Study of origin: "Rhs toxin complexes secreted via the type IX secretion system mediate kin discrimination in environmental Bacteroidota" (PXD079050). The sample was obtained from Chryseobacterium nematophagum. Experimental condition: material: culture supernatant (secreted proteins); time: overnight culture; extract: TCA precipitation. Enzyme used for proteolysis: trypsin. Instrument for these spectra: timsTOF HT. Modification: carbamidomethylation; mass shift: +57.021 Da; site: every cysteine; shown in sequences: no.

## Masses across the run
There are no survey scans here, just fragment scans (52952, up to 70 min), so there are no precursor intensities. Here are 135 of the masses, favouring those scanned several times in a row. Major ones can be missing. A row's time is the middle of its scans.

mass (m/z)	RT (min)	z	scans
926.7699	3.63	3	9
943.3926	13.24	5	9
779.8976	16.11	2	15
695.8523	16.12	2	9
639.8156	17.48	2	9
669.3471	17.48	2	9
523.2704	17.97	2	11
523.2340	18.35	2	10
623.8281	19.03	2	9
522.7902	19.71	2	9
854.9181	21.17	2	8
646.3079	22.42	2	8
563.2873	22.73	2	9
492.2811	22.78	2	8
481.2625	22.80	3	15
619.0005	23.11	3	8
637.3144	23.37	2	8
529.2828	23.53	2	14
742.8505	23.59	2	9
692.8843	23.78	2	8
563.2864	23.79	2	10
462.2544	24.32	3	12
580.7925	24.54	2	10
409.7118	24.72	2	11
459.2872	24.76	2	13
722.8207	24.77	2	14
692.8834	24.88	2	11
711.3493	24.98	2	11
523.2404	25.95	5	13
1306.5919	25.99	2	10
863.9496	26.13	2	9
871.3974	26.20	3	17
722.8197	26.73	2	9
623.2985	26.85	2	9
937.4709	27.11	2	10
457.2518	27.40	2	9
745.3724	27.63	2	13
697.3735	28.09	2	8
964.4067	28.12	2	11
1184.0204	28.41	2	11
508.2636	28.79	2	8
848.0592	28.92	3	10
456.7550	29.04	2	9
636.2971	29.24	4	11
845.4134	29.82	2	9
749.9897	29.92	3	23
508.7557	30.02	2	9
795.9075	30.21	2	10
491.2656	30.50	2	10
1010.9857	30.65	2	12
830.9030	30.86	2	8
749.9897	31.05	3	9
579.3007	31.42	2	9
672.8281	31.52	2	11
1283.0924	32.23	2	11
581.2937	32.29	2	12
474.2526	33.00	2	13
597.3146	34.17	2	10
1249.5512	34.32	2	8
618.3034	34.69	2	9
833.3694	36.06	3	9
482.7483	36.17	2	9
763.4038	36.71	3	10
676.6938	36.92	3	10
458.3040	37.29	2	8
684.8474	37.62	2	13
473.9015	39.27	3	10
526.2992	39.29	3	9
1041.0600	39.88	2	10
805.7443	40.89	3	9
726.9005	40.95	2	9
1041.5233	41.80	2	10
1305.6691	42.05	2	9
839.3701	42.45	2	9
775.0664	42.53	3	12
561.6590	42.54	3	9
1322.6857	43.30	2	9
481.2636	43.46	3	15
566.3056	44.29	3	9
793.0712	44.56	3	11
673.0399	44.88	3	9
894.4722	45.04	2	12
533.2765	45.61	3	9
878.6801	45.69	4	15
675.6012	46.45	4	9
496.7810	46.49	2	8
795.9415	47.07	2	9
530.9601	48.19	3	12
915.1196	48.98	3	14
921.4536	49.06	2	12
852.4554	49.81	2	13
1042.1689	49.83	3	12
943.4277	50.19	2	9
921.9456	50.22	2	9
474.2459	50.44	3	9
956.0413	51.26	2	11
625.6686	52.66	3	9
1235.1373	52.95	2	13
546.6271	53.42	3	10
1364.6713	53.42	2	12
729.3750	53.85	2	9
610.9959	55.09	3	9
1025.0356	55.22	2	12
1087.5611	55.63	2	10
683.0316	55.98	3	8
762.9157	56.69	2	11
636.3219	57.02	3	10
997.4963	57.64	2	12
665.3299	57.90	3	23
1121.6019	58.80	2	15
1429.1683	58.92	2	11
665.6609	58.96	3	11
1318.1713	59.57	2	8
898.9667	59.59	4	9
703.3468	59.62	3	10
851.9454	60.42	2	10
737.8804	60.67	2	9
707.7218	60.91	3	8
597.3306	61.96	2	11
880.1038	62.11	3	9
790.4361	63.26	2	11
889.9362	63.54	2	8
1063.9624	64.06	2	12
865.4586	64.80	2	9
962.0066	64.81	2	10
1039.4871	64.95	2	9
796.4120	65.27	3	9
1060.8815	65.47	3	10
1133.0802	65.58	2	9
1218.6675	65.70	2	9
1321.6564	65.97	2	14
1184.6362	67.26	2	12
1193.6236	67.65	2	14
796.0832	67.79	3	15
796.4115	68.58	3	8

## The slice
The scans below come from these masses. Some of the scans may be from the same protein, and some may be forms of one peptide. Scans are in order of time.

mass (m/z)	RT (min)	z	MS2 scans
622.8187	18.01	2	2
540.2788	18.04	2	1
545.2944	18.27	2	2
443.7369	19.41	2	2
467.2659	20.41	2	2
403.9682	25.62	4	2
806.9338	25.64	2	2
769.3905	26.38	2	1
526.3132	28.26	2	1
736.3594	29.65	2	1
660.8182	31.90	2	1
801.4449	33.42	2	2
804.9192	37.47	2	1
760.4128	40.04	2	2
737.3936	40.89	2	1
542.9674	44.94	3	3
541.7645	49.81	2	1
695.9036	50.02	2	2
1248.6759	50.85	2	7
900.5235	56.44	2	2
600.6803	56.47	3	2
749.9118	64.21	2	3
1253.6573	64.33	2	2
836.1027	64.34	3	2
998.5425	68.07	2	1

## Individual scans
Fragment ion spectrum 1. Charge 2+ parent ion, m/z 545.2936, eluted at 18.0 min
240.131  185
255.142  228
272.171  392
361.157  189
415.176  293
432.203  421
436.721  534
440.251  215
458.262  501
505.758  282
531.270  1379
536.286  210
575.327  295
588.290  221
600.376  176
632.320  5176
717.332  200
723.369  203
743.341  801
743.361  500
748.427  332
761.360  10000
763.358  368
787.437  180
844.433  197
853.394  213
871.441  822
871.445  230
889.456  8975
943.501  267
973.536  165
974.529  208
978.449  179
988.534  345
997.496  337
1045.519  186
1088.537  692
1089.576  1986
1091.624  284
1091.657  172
Best match: none found

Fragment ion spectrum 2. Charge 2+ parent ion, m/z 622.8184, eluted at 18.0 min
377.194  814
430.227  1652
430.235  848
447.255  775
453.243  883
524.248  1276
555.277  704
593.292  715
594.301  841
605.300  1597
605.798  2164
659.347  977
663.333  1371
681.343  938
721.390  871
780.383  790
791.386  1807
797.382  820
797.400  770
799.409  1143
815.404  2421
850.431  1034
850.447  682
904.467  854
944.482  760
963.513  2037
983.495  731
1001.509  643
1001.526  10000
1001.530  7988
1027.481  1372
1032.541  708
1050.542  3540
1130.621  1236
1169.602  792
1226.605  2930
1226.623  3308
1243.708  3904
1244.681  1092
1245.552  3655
Best match: GHSLEKYPDAK (0.99)
Peak assignments: {"377.194": "b4-H2O", "430.227": "y4", "524.248": "b5", "593.292": "y5", "594.301": "y10++", "721.390": "y6", "797.400": "b7-H2O", "815.404": "b7", "850.431": "y7", "963.513": "y8", "1027.481": "b9", "1032.541": "y9-H2O", "1050.542": "y9", "1169.602": "y10-H2O"}
Likely also present: LKPLQTDKDGK [z=2] - y4 447.255, y6 663.333, y7 791.386, y8 904.467, y9 1001.526

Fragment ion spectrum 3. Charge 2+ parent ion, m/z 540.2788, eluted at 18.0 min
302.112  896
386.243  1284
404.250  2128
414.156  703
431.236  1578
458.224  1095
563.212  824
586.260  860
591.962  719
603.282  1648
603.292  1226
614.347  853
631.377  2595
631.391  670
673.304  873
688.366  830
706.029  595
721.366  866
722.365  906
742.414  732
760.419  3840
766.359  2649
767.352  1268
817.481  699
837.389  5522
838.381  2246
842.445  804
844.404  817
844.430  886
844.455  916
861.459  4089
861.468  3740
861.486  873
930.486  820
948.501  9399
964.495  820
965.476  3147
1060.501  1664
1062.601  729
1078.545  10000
Best match: MSTENIEKK (0.99)
Peak assignments: {"386.243": "y3-H2O", "404.250": "y3", "431.236": "y7++", "458.224": "internal TENI", "563.212": "b5", "614.347": "y5-NH3", "631.377": "y5", "742.414": "y6-H2O", "760.419": "y6", "861.468": "y7", "930.486": "y8-H2O", "948.501": "y8"}

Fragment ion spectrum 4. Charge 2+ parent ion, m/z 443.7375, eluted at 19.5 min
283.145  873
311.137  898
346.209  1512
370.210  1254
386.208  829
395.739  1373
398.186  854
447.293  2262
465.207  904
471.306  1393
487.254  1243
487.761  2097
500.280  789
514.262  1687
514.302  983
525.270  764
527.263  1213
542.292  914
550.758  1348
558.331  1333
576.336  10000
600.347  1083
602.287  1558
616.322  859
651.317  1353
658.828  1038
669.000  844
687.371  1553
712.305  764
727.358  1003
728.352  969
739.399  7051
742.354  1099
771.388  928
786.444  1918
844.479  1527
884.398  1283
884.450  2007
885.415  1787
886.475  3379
Best match: YFETAKK (0.75)
Peak assignments: {"283.145": "a2", "311.137": "b2", "447.293": "y4", "558.331": "y5-H2O", "576.336": "y5"}

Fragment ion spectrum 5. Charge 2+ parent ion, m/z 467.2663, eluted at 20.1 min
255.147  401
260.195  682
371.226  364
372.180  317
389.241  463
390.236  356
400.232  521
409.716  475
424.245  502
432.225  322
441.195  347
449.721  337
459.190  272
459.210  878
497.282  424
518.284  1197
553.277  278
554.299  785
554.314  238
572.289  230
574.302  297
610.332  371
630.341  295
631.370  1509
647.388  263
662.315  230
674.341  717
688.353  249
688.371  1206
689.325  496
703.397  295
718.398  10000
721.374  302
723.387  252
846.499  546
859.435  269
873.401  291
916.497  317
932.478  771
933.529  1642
Best match: SKSIEELK (0.99)
Peak assignments: {"260.195": "y2", "371.226": "y3-H2O", "372.180": "internal IEE", "389.241": "y3", "459.210": "internal SIEE", "518.284": "y4", "631.370": "y5", "674.341": "b6", "718.398": "y6", "846.499": "y7", "933.529": "precursor"}

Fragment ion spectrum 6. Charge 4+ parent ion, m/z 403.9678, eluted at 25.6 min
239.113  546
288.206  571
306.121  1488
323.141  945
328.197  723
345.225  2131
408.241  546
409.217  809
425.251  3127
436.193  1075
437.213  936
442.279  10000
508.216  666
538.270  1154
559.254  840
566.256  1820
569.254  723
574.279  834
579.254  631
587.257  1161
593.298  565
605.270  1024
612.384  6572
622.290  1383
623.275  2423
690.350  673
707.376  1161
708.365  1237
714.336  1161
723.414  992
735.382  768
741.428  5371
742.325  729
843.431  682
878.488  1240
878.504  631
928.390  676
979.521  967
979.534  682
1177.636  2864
Best match: LQGHPTTHEGLPGIR (0.99)
Peak assignments: {"239.113": "internal TH", "288.206": "y2", "328.197": "y3-NH3", "345.225": "y3", "425.251": "y4-NH3", "437.213": "internal HPTT", "442.279": "y4", "566.256": "internal PTTHE", "612.384": "y6", "723.414": "y7-H2O", "735.382": "b7", "741.428": "y7", "878.488": "y8", "979.534": "y9", "1177.636": "y11"}

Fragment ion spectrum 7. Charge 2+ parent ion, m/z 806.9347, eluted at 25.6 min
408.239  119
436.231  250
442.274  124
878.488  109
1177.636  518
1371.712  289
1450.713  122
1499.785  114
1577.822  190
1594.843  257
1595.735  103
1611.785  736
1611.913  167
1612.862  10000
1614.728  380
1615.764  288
The same neutral mass as scan 6, at another charge and at about the same time. Shared peaks include scan 6's y4, y8 and y11.
Best match: LQGHPTTHEGLPGIR (0.90)
Peak assignments: {"408.239": "a4", "436.231": "b4", "442.274": "y4", "878.488": "y8", "1177.636": "y11", "1371.712": "y13", "1499.785": "y14", "1612.862": "precursor"}

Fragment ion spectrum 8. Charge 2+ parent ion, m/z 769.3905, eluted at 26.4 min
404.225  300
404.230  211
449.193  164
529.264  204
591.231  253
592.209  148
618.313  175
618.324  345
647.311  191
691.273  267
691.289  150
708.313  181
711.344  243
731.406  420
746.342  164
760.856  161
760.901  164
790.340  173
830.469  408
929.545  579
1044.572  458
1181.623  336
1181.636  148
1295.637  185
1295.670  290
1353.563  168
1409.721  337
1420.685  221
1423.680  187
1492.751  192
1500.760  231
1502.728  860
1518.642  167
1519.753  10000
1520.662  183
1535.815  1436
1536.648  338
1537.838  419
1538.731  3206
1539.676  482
Best match: QNNHDVVIVDTAGR (0.99)
Peak assignments: {"404.225": "y4", "591.231": "b5-H2O", "592.209": "b5-NH3", "618.313": "b11++", "618.324": "y6", "691.273": "b6-NH3", "708.313": "b6", "731.406": "y7", "790.340": "b7-NH3", "830.469": "y8", "929.545": "y9", "1044.572": "y10", "1181.623": "y11", "1295.670": "y12", "1409.721": "y13"}

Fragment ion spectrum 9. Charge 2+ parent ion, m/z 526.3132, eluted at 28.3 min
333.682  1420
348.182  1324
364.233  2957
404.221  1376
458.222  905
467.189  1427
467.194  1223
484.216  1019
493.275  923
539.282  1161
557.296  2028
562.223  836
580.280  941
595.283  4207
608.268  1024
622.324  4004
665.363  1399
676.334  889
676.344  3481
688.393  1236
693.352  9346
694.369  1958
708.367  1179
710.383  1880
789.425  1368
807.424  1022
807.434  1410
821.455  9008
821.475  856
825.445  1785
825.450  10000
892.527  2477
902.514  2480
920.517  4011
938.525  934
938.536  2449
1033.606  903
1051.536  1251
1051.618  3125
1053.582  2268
Best match: LLHEEAKVI (0.99)
Peak assignments: {"364.233": "b3", "404.221": "y7-H2O++", "458.222": "internal EEAK", "467.189": "internal HEEA", "493.275": "b4", "622.324": "b5", "665.363": "a6", "688.393": "y6", "693.352": "b6", "807.434": "y7-H2O", "821.455": "b7", "825.445": "y7", "892.527": "a8", "902.514": "b8-H2O", "920.517": "b8", "938.536": "y8", "1051.618": "precursor"}

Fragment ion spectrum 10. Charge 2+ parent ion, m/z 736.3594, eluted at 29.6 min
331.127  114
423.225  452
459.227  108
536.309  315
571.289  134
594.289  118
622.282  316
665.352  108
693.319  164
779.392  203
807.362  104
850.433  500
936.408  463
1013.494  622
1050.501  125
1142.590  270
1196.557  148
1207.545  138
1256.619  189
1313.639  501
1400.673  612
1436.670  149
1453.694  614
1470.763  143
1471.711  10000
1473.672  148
Best match: ASGDKYANEIFEK (0.99)
Peak assignments: {"331.127": "b4", "423.225": "y3", "536.309": "y4", "594.289": "a6", "622.282": "b6", "665.352": "y5", "693.319": "b7", "779.392": "y6", "807.362": "b8", "850.433": "y7", "936.408": "b9", "1013.494": "y8", "1196.557": "b11", "1256.619": "y10", "1313.639": "y11", "1400.673": "y12", "1471.711": "precursor"}

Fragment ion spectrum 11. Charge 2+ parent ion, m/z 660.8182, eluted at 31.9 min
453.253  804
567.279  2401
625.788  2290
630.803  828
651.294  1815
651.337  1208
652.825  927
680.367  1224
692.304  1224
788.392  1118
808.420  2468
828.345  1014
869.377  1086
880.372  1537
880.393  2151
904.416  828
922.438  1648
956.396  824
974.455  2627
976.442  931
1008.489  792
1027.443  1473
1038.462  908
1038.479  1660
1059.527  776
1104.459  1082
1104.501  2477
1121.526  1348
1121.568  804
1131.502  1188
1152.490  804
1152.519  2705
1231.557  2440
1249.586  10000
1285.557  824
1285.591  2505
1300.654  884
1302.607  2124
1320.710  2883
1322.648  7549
Best match: APNDDQLDSAFK (0.90)
Peak assignments: {"567.279": "y5", "680.367": "y6", "808.420": "y7", "869.377": "b8", "956.396": "b9", "1027.443": "b10", "1038.479": "y9", "1152.519": "y10", "1231.557": "y11-H2O", "1249.586": "y11"}

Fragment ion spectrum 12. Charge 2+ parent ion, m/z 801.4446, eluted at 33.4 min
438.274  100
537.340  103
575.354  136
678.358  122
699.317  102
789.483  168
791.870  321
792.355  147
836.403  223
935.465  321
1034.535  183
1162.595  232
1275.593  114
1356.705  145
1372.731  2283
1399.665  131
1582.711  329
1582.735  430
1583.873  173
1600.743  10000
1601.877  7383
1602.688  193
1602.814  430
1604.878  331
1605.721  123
Best match: TKPLQVVESASSEVK (0.90)
Peak assignments: {"678.358": "y13-NH3++", "836.403": "y8", "935.465": "y9", "1034.535": "y10", "1162.595": "y11", "1356.705": "b13", "1372.731": "y13", "1601.877": "precursor"}

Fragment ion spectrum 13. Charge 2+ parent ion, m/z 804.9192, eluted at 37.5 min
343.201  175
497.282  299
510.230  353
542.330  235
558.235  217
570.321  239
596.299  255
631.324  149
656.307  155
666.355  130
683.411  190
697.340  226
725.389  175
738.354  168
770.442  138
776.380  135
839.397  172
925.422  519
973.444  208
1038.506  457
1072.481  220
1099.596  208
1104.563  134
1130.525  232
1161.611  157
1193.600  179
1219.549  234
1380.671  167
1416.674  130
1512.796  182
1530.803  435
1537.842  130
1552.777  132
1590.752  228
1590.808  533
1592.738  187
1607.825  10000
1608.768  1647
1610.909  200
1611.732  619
Best match: KVDNIISTIDYN[Deamidated]GR (0.65)
Peak assignments: {"343.201": "b3", "510.230": "y4", "542.330": "a5", "570.321": "b5", "683.411": "b6", "738.354": "y6", "770.442": "b7", "839.397": "y7", "1099.596": "b10", "1416.674": "b13-H2O"}

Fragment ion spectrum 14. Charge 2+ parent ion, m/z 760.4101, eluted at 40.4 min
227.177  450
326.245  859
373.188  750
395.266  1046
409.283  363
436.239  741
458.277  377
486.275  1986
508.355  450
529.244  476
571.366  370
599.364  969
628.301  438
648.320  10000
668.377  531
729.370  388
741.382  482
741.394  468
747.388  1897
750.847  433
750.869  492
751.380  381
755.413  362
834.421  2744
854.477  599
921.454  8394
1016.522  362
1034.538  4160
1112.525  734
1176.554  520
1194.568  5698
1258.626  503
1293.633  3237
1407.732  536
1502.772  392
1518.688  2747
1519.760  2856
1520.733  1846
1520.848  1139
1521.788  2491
Best match: ILVCISSVPDTTSK (0.99)
Peak assignments: {"227.177": "b2", "326.245": "b3", "373.188": "internal LVC", "436.239": "y4", "458.277": "a4", "486.275": "b4", "571.366": "a5", "599.364": "b5", "648.320": "y6", "668.377": "b6-H2O", "747.388": "y7", "755.413": "b7-H2O", "834.421": "y8", "854.477": "b8-H2O", "921.454": "y9", "1016.522": "y10-H2O", "1034.538": "y10", "1176.554": "y11-H2O", "1194.568": "y11", "1293.633": "y12"}

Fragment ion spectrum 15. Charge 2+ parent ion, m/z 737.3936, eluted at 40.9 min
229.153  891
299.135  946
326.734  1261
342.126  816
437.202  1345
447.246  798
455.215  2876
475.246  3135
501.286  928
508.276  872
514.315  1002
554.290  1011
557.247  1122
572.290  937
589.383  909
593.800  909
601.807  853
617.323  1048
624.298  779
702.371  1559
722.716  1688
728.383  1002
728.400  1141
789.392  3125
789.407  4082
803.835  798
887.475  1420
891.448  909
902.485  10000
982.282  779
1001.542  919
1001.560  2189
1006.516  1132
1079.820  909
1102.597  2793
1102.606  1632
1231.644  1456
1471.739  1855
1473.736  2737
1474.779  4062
Best match: EIETVLSNLHYR (0.99)
Peak assignments: {"455.215": "b4-H2O", "475.246": "y3", "501.286": "y8++", "554.290": "b5-H2O", "572.290": "b5", "702.371": "y5", "728.383": "precursor-H2O++", "789.407": "y6", "902.485": "y7", "1001.560": "y8", "1102.597": "y9", "1231.644": "y10"}

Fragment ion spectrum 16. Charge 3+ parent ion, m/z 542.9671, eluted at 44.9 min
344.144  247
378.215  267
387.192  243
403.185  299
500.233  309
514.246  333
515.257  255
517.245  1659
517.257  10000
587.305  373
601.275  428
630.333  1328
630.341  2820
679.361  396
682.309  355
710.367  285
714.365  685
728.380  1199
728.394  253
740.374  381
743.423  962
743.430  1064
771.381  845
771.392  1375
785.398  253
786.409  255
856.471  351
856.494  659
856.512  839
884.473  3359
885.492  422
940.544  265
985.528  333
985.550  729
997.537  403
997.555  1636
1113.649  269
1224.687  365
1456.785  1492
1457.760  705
Best match: GLVDEKELIIPNMR (0.99)
Peak assignments: {"344.144": "internal VDE", "500.233": "y4-NH3", "514.246": "b5", "517.257": "y4", "630.341": "y5", "679.361": "y11++", "743.423": "y6", "771.392": "b7", "856.512": "y7", "884.473": "b8", "985.550": "y8", "997.555": "b9", "1113.649": "y9", "1224.687": "y10-H2O", "1456.785": "y12"}

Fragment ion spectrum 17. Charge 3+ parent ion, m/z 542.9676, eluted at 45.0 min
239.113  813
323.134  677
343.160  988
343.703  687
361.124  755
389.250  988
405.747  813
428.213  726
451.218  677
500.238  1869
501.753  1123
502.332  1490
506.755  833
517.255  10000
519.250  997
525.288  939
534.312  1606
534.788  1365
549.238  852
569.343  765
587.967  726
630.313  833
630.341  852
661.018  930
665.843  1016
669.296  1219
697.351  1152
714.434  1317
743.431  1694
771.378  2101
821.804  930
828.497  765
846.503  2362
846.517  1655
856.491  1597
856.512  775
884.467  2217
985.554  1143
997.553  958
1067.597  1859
Same precursor as scan 16 and at about the same time. The peaks in common include that scan's b7, b8, b9, y4, y5, y6, y7 and y8.
Best match: GLVDEKELIIPNMR (0.90)
Peak assignments: {"500.238": "y4-NH3", "517.255": "y4", "630.341": "y5", "743.431": "y6", "771.378": "b7", "856.512": "y7", "884.467": "b8", "985.554": "y8", "997.553": "b9"}

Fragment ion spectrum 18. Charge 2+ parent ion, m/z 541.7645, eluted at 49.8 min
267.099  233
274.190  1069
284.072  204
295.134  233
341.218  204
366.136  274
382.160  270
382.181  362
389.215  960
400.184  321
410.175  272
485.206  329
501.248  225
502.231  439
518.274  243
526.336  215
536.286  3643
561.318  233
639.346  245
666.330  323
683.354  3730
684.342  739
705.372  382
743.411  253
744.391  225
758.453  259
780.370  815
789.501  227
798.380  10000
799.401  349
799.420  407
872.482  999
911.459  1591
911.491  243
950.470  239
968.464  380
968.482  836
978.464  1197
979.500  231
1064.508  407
Best match: NGLDFFDVR (0.99)
Peak assignments: {"274.190": "y2", "389.215": "y3", "400.184": "b4", "410.175": "internal DFF", "518.274": "y4-H2O", "536.286": "y4", "666.330": "y5-NH3", "683.354": "y5", "780.370": "y6-H2O", "798.380": "y6", "911.459": "y7", "950.470": "y8-H2O", "968.482": "y8"}

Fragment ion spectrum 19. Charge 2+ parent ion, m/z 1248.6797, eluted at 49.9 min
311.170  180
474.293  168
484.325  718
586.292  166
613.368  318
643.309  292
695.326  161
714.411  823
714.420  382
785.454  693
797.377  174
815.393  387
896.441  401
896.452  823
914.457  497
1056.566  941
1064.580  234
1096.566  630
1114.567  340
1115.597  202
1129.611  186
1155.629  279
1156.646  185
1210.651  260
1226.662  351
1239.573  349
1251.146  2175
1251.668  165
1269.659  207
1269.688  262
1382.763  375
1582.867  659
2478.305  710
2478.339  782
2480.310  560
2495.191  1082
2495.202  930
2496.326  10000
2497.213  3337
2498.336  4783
Best match: LQESQGATVTVINVGDVATEPVIR (0.99)
Peak assignments: {"484.325": "y4", "586.292": "b5", "613.368": "y5", "643.309": "b6", "714.411": "y6", "785.454": "y7", "797.377": "b8-H2O", "815.393": "b8", "896.452": "b9-H2O", "914.457": "b9", "1056.566": "y10", "1096.566": "b11-H2O", "1114.567": "b11", "1155.629": "y11", "1210.651": "b12-NH3", "1251.668": "y12-H2O", "1269.688": "y12", "1382.763": "y13", "1582.867": "y15", "2496.326": "precursor"}

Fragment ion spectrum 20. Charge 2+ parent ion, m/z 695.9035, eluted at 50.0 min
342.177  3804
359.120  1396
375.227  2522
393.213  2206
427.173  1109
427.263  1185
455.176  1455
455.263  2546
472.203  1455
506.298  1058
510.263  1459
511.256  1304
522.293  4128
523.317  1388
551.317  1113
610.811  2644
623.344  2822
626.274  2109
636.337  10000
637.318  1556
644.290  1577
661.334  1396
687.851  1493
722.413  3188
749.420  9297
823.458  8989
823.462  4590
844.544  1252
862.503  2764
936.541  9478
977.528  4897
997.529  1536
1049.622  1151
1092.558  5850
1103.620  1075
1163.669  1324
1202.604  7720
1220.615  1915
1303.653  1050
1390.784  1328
Best match: LNNLITVIYAEK (0.99)
Peak assignments: {"342.177": "b3", "455.263": "b4", "510.263": "y4", "551.317": "b5-NH3", "623.344": "y5", "722.413": "y6", "823.458": "y7", "936.541": "y8", "1049.622": "y9", "1163.669": "y10"}
Likely also present: ATQDDLINFLDK [z=2] - y3 375.227, y4 522.293, y5 636.337, b6 644.290, y6 749.420, y7 862.503, y8 977.528, y9 1092.558, y10 1220.615

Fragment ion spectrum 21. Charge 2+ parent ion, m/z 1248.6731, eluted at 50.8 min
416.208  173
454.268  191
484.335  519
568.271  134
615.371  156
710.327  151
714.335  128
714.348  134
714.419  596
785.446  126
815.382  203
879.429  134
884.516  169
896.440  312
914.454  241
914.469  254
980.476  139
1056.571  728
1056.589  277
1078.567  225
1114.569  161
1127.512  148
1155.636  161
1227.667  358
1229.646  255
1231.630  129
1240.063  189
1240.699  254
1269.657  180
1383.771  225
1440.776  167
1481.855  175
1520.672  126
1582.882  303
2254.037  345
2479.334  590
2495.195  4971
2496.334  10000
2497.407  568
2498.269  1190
Same precursor as scan 19. The peaks in common include that scan's b8, b9, b11, y6, y7, y10, y11 and y15.
Best match: LQESQGATVTVINVGDVATEPVIR (0.90)
Peak assignments: {"568.271": "b5-H2O", "714.348": "b7", "714.419": "y6", "785.446": "y7", "815.382": "b8", "884.516": "y8", "896.440": "b9-H2O", "914.454": "b9", "1056.571": "y10", "1114.569": "b11", "1155.636": "y11", "1227.667": "b12", "1269.657": "y12", "1440.776": "b14", "1481.855": "y14", "1582.882": "y15", "2496.334": "precursor"}

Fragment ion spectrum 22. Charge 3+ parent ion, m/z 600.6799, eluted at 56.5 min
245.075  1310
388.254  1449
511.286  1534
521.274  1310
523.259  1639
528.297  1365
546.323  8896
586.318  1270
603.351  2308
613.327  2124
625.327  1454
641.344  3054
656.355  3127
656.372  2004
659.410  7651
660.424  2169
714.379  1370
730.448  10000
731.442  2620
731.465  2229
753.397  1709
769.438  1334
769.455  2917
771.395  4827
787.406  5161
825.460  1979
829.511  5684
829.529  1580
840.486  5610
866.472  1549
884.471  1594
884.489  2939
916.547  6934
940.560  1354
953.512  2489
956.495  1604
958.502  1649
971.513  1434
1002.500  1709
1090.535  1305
Best match: IASGSLGQGLSVALGTALGK (0.90)
Peak assignments: {"388.254": "y4", "511.286": "b6-H2O", "546.323": "y6", "586.318": "b7", "659.410": "y7", "714.379": "b8", "730.448": "y8", "753.397": "b9-H2O", "771.395": "b9", "829.511": "y9", "866.472": "b10-H2O", "884.489": "b10", "916.547": "y10", "953.512": "b11-H2O", "971.513": "b11"}

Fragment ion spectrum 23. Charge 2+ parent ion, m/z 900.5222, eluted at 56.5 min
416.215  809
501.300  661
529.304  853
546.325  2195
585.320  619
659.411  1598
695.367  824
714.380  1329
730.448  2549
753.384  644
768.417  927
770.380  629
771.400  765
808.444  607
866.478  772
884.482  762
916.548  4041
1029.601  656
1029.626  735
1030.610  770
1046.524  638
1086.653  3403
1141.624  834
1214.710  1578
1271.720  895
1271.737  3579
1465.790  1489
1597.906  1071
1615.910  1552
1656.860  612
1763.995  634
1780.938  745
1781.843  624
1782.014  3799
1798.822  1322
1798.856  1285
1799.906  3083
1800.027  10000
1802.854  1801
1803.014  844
Same neutral mass as scan 22, at another charge and at about the same time. Recurring here: that scan's b8, b9, b10, y6, y7, y8 and y10.
Best match: IASGSLGQGLSVALGTALGK (0.99)
Peak assignments: {"416.215": "b5", "501.300": "a6", "529.304": "b6", "546.325": "y6", "659.411": "y7", "714.380": "b8", "730.448": "y8", "753.384": "b9-H2O", "771.400": "b9", "866.478": "b10-H2O", "884.482": "b10", "916.548": "y10", "1029.626": "y11", "1086.653": "y12", "1141.624": "b13", "1214.710": "y13", "1271.737": "y14", "1465.790": "b17-H2O", "1597.906": "y18-H2O", "1615.910": "y18", "1800.027": "precursor"}

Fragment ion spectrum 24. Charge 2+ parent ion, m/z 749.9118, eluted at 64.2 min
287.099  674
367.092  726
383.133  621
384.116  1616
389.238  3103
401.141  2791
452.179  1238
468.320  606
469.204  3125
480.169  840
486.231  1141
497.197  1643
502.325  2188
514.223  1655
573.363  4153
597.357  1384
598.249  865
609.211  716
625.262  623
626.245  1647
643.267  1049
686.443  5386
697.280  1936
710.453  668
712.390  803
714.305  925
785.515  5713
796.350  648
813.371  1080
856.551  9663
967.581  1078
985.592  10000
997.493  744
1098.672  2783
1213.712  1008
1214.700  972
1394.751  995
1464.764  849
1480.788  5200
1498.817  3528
Best match: NGNDLEAVIAILEK (0.99)
Peak assignments: {"287.099": "internal GND", "383.133": "b4-H2O", "384.116": "b4-NH3", "389.238": "y3", "401.141": "b4", "486.231": "a5", "497.197": "b5-NH3", "502.325": "y4", "514.223": "b5", "573.363": "y5", "625.262": "b6-H2O", "626.245": "b6-NH3", "643.267": "b6", "686.443": "y6", "697.280": "b7-NH3", "714.305": "b7", "785.515": "y7", "796.350": "b8-NH3", "813.371": "b8", "856.551": "y8", "967.581": "y9-H2O", "985.592": "y9", "997.493": "b10", "1098.672": "y10", "1213.712": "y11", "1498.817": "precursor"}

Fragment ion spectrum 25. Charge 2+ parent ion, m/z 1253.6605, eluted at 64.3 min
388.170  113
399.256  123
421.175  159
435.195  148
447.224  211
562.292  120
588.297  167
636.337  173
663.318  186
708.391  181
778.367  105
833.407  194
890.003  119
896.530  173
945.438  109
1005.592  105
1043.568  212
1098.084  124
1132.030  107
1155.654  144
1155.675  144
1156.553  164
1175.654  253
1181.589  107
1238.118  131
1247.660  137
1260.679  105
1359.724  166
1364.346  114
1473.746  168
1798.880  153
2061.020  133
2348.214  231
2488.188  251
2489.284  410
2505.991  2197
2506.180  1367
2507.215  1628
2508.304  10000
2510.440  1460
Best match: SAFDKNGIQWVINPLDEFALTK (0.90)
Peak assignments: {"421.175": "b4", "663.318": "b6", "708.391": "y6", "833.407": "b8", "1043.568": "y18++", "1260.679": "y11", "1359.724": "b12", "1473.746": "b13", "1798.880": "b16", "2348.214": "y20"}

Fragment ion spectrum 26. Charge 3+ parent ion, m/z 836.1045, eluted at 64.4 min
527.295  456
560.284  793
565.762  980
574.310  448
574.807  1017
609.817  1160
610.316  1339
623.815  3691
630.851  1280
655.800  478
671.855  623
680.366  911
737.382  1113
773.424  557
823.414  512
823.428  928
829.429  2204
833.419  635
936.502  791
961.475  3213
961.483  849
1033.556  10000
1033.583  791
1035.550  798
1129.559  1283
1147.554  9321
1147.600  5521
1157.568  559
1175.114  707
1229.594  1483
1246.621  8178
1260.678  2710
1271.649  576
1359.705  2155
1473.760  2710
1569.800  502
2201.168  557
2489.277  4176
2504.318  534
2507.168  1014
Same neutral mass as scan 25, at another charge and at about the same time. Shared peaks include scan 25's b8, b12, b13 and y11.
Best match: SAFDKNGIQWVINPLDEFALTK (0.90)
Peak assignments: {"527.295": "internal IQWV", "565.762": "b10-NH3++", "574.310": "y10++", "623.815": "b11++", "630.851": "y11++", "671.855": "b12-NH3++", "680.366": "b12++", "737.382": "b13++", "773.424": "y13++", "823.414": "y7", "833.419": "b8", "936.502": "y8", "961.475": "b9", "1033.556": "y9", "1129.559": "b10-H2O", "1147.554": "b10", "1147.600": "y10", "1229.594": "b11-NH3", "1246.621": "b11", "1260.678": "y11", "1359.705": "b12", "1473.760": "b13", "2201.168": "y19"}

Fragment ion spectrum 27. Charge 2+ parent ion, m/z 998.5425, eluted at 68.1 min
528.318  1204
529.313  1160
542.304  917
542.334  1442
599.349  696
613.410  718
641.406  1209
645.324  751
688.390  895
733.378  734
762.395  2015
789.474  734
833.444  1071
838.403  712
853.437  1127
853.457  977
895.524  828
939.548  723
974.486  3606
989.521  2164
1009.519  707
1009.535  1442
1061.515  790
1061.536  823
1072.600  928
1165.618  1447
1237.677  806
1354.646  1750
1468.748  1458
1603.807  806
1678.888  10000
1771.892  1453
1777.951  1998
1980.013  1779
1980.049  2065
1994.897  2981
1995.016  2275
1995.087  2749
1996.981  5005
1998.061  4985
Best match: FAVPLIFFSPNPEYNLK (0.90)
Peak assignments: {"528.318": "b5", "613.410": "a6", "641.406": "b6", "974.486": "y8", "989.521": "precursor-H2O++", "1061.536": "y9", "1468.748": "y12", "1678.888": "y14", "1777.951": "y15"}
Likely also present: LLVSEGYAGVGVYNLSTGAK [z=2] - b8 833.444, y8 853.437, y10 1009.535, y12 1165.618, y18 1771.892

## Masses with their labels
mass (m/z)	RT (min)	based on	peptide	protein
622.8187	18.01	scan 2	GHSLEKYPDAK	Uncharacterized protein (A0A3M7L953)
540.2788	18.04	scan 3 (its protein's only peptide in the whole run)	MSTENIEKK	Uncharacterized protein (A0A3M7LA83) (rests on one peptide)
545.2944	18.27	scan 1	unassigned	-
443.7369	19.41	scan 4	YFETAKK (uncertain)	Alkaline phosphatase family protein (A0A3M7TE79), if the peptide is right
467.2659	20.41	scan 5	SKSIEELK	Transketolase (A0A3M7L8K1)
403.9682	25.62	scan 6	LQGHPTTHEGLPGIR	Transketolase (A0A3M7L8K1)
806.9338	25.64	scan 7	LQGHPTTHEGLPGIR	Transketolase (A0A3M7L8K1)
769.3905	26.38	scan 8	QNNHDVVIVDTAGR	ffh
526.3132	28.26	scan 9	LLHEEAKVI	Electron transfer flavoprotein subunit beta (A0A3M7TG19)
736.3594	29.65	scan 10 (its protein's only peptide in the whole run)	ASGDKYANEIFEK	Quinol:cytochrome C oxidoreductase (A0A3M7TBV7) (rests on one peptide)
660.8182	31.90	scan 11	APNDDQLDSAFK	Transketolase (A0A3M7L8K1)
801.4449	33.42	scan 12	TKPLQVVESASSEVK	Electron transfer flavoprotein subunit beta (A0A3M7TG19)
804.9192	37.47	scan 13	KVDNIISTIDYN[Deamidated]GR (uncertain)	Transketolase (A0A3M7L8K1), if the peptide is right
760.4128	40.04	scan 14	ILVCISSVPDTTSK	Electron transfer flavoprotein subunit beta (A0A3M7TG19)
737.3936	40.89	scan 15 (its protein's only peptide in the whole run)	EIETVLSNLHYR	TonB C-terminal domain-containing protein (A0A3M7LA19) (rests on one peptide)
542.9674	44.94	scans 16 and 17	GLVDEKELIIPNMR	Electron transfer flavoprotein subunit beta (A0A3M7TG19)
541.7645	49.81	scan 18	NGLDFFDVR	rlmD
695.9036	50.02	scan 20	LNNLITVIYAEK	Response regulator (A0A3M7TI96)
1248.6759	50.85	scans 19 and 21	LQESQGATVTVINVGDVATEPVIR	Electron transfer flavoprotein subunit beta (A0A3M7TG19)
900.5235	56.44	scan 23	IASGSLGQGLSVALGTALGK	Transketolase (A0A3M7L8K1)
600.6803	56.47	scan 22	IASGSLGQGLSVALGTALGK	Transketolase (A0A3M7L8K1)
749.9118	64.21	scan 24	NGNDLEAVIAILEK	Transketolase (A0A3M7L8K1)
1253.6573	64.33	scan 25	SAFDKNGIQWVINPLDEFALTK	Electron transfer flavoprotein subunit beta (A0A3M7TG19)
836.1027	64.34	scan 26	SAFDKNGIQWVINPLDEFALTK	Electron transfer flavoprotein subunit beta (A0A3M7TG19)
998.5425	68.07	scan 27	FAVPLIFFSPNPEYNLK	Alkaline phosphatase family protein (A0A3M7TE79)

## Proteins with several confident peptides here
- Scans 5, 6, 7, 11, 22, 23 and 24: 5 peptides of Transketolase (D1632_15330, A0A3M7L8K1). These scans cover residues 2-9, 101-135, 213-226 and 262-273 of its 283 residues. Scan 13 may belong here too.
- Scans 9, 12, 14, 16, 17, 19, 21, 25 and 26: 6 peptides of Electron transfer flavoprotein subunit beta (D1631_11605, A0A3M7TG19). These scans cover residues 3-16, 24-45, 49-72, 177-190, 197-211 and 240-248 of its 248 residues.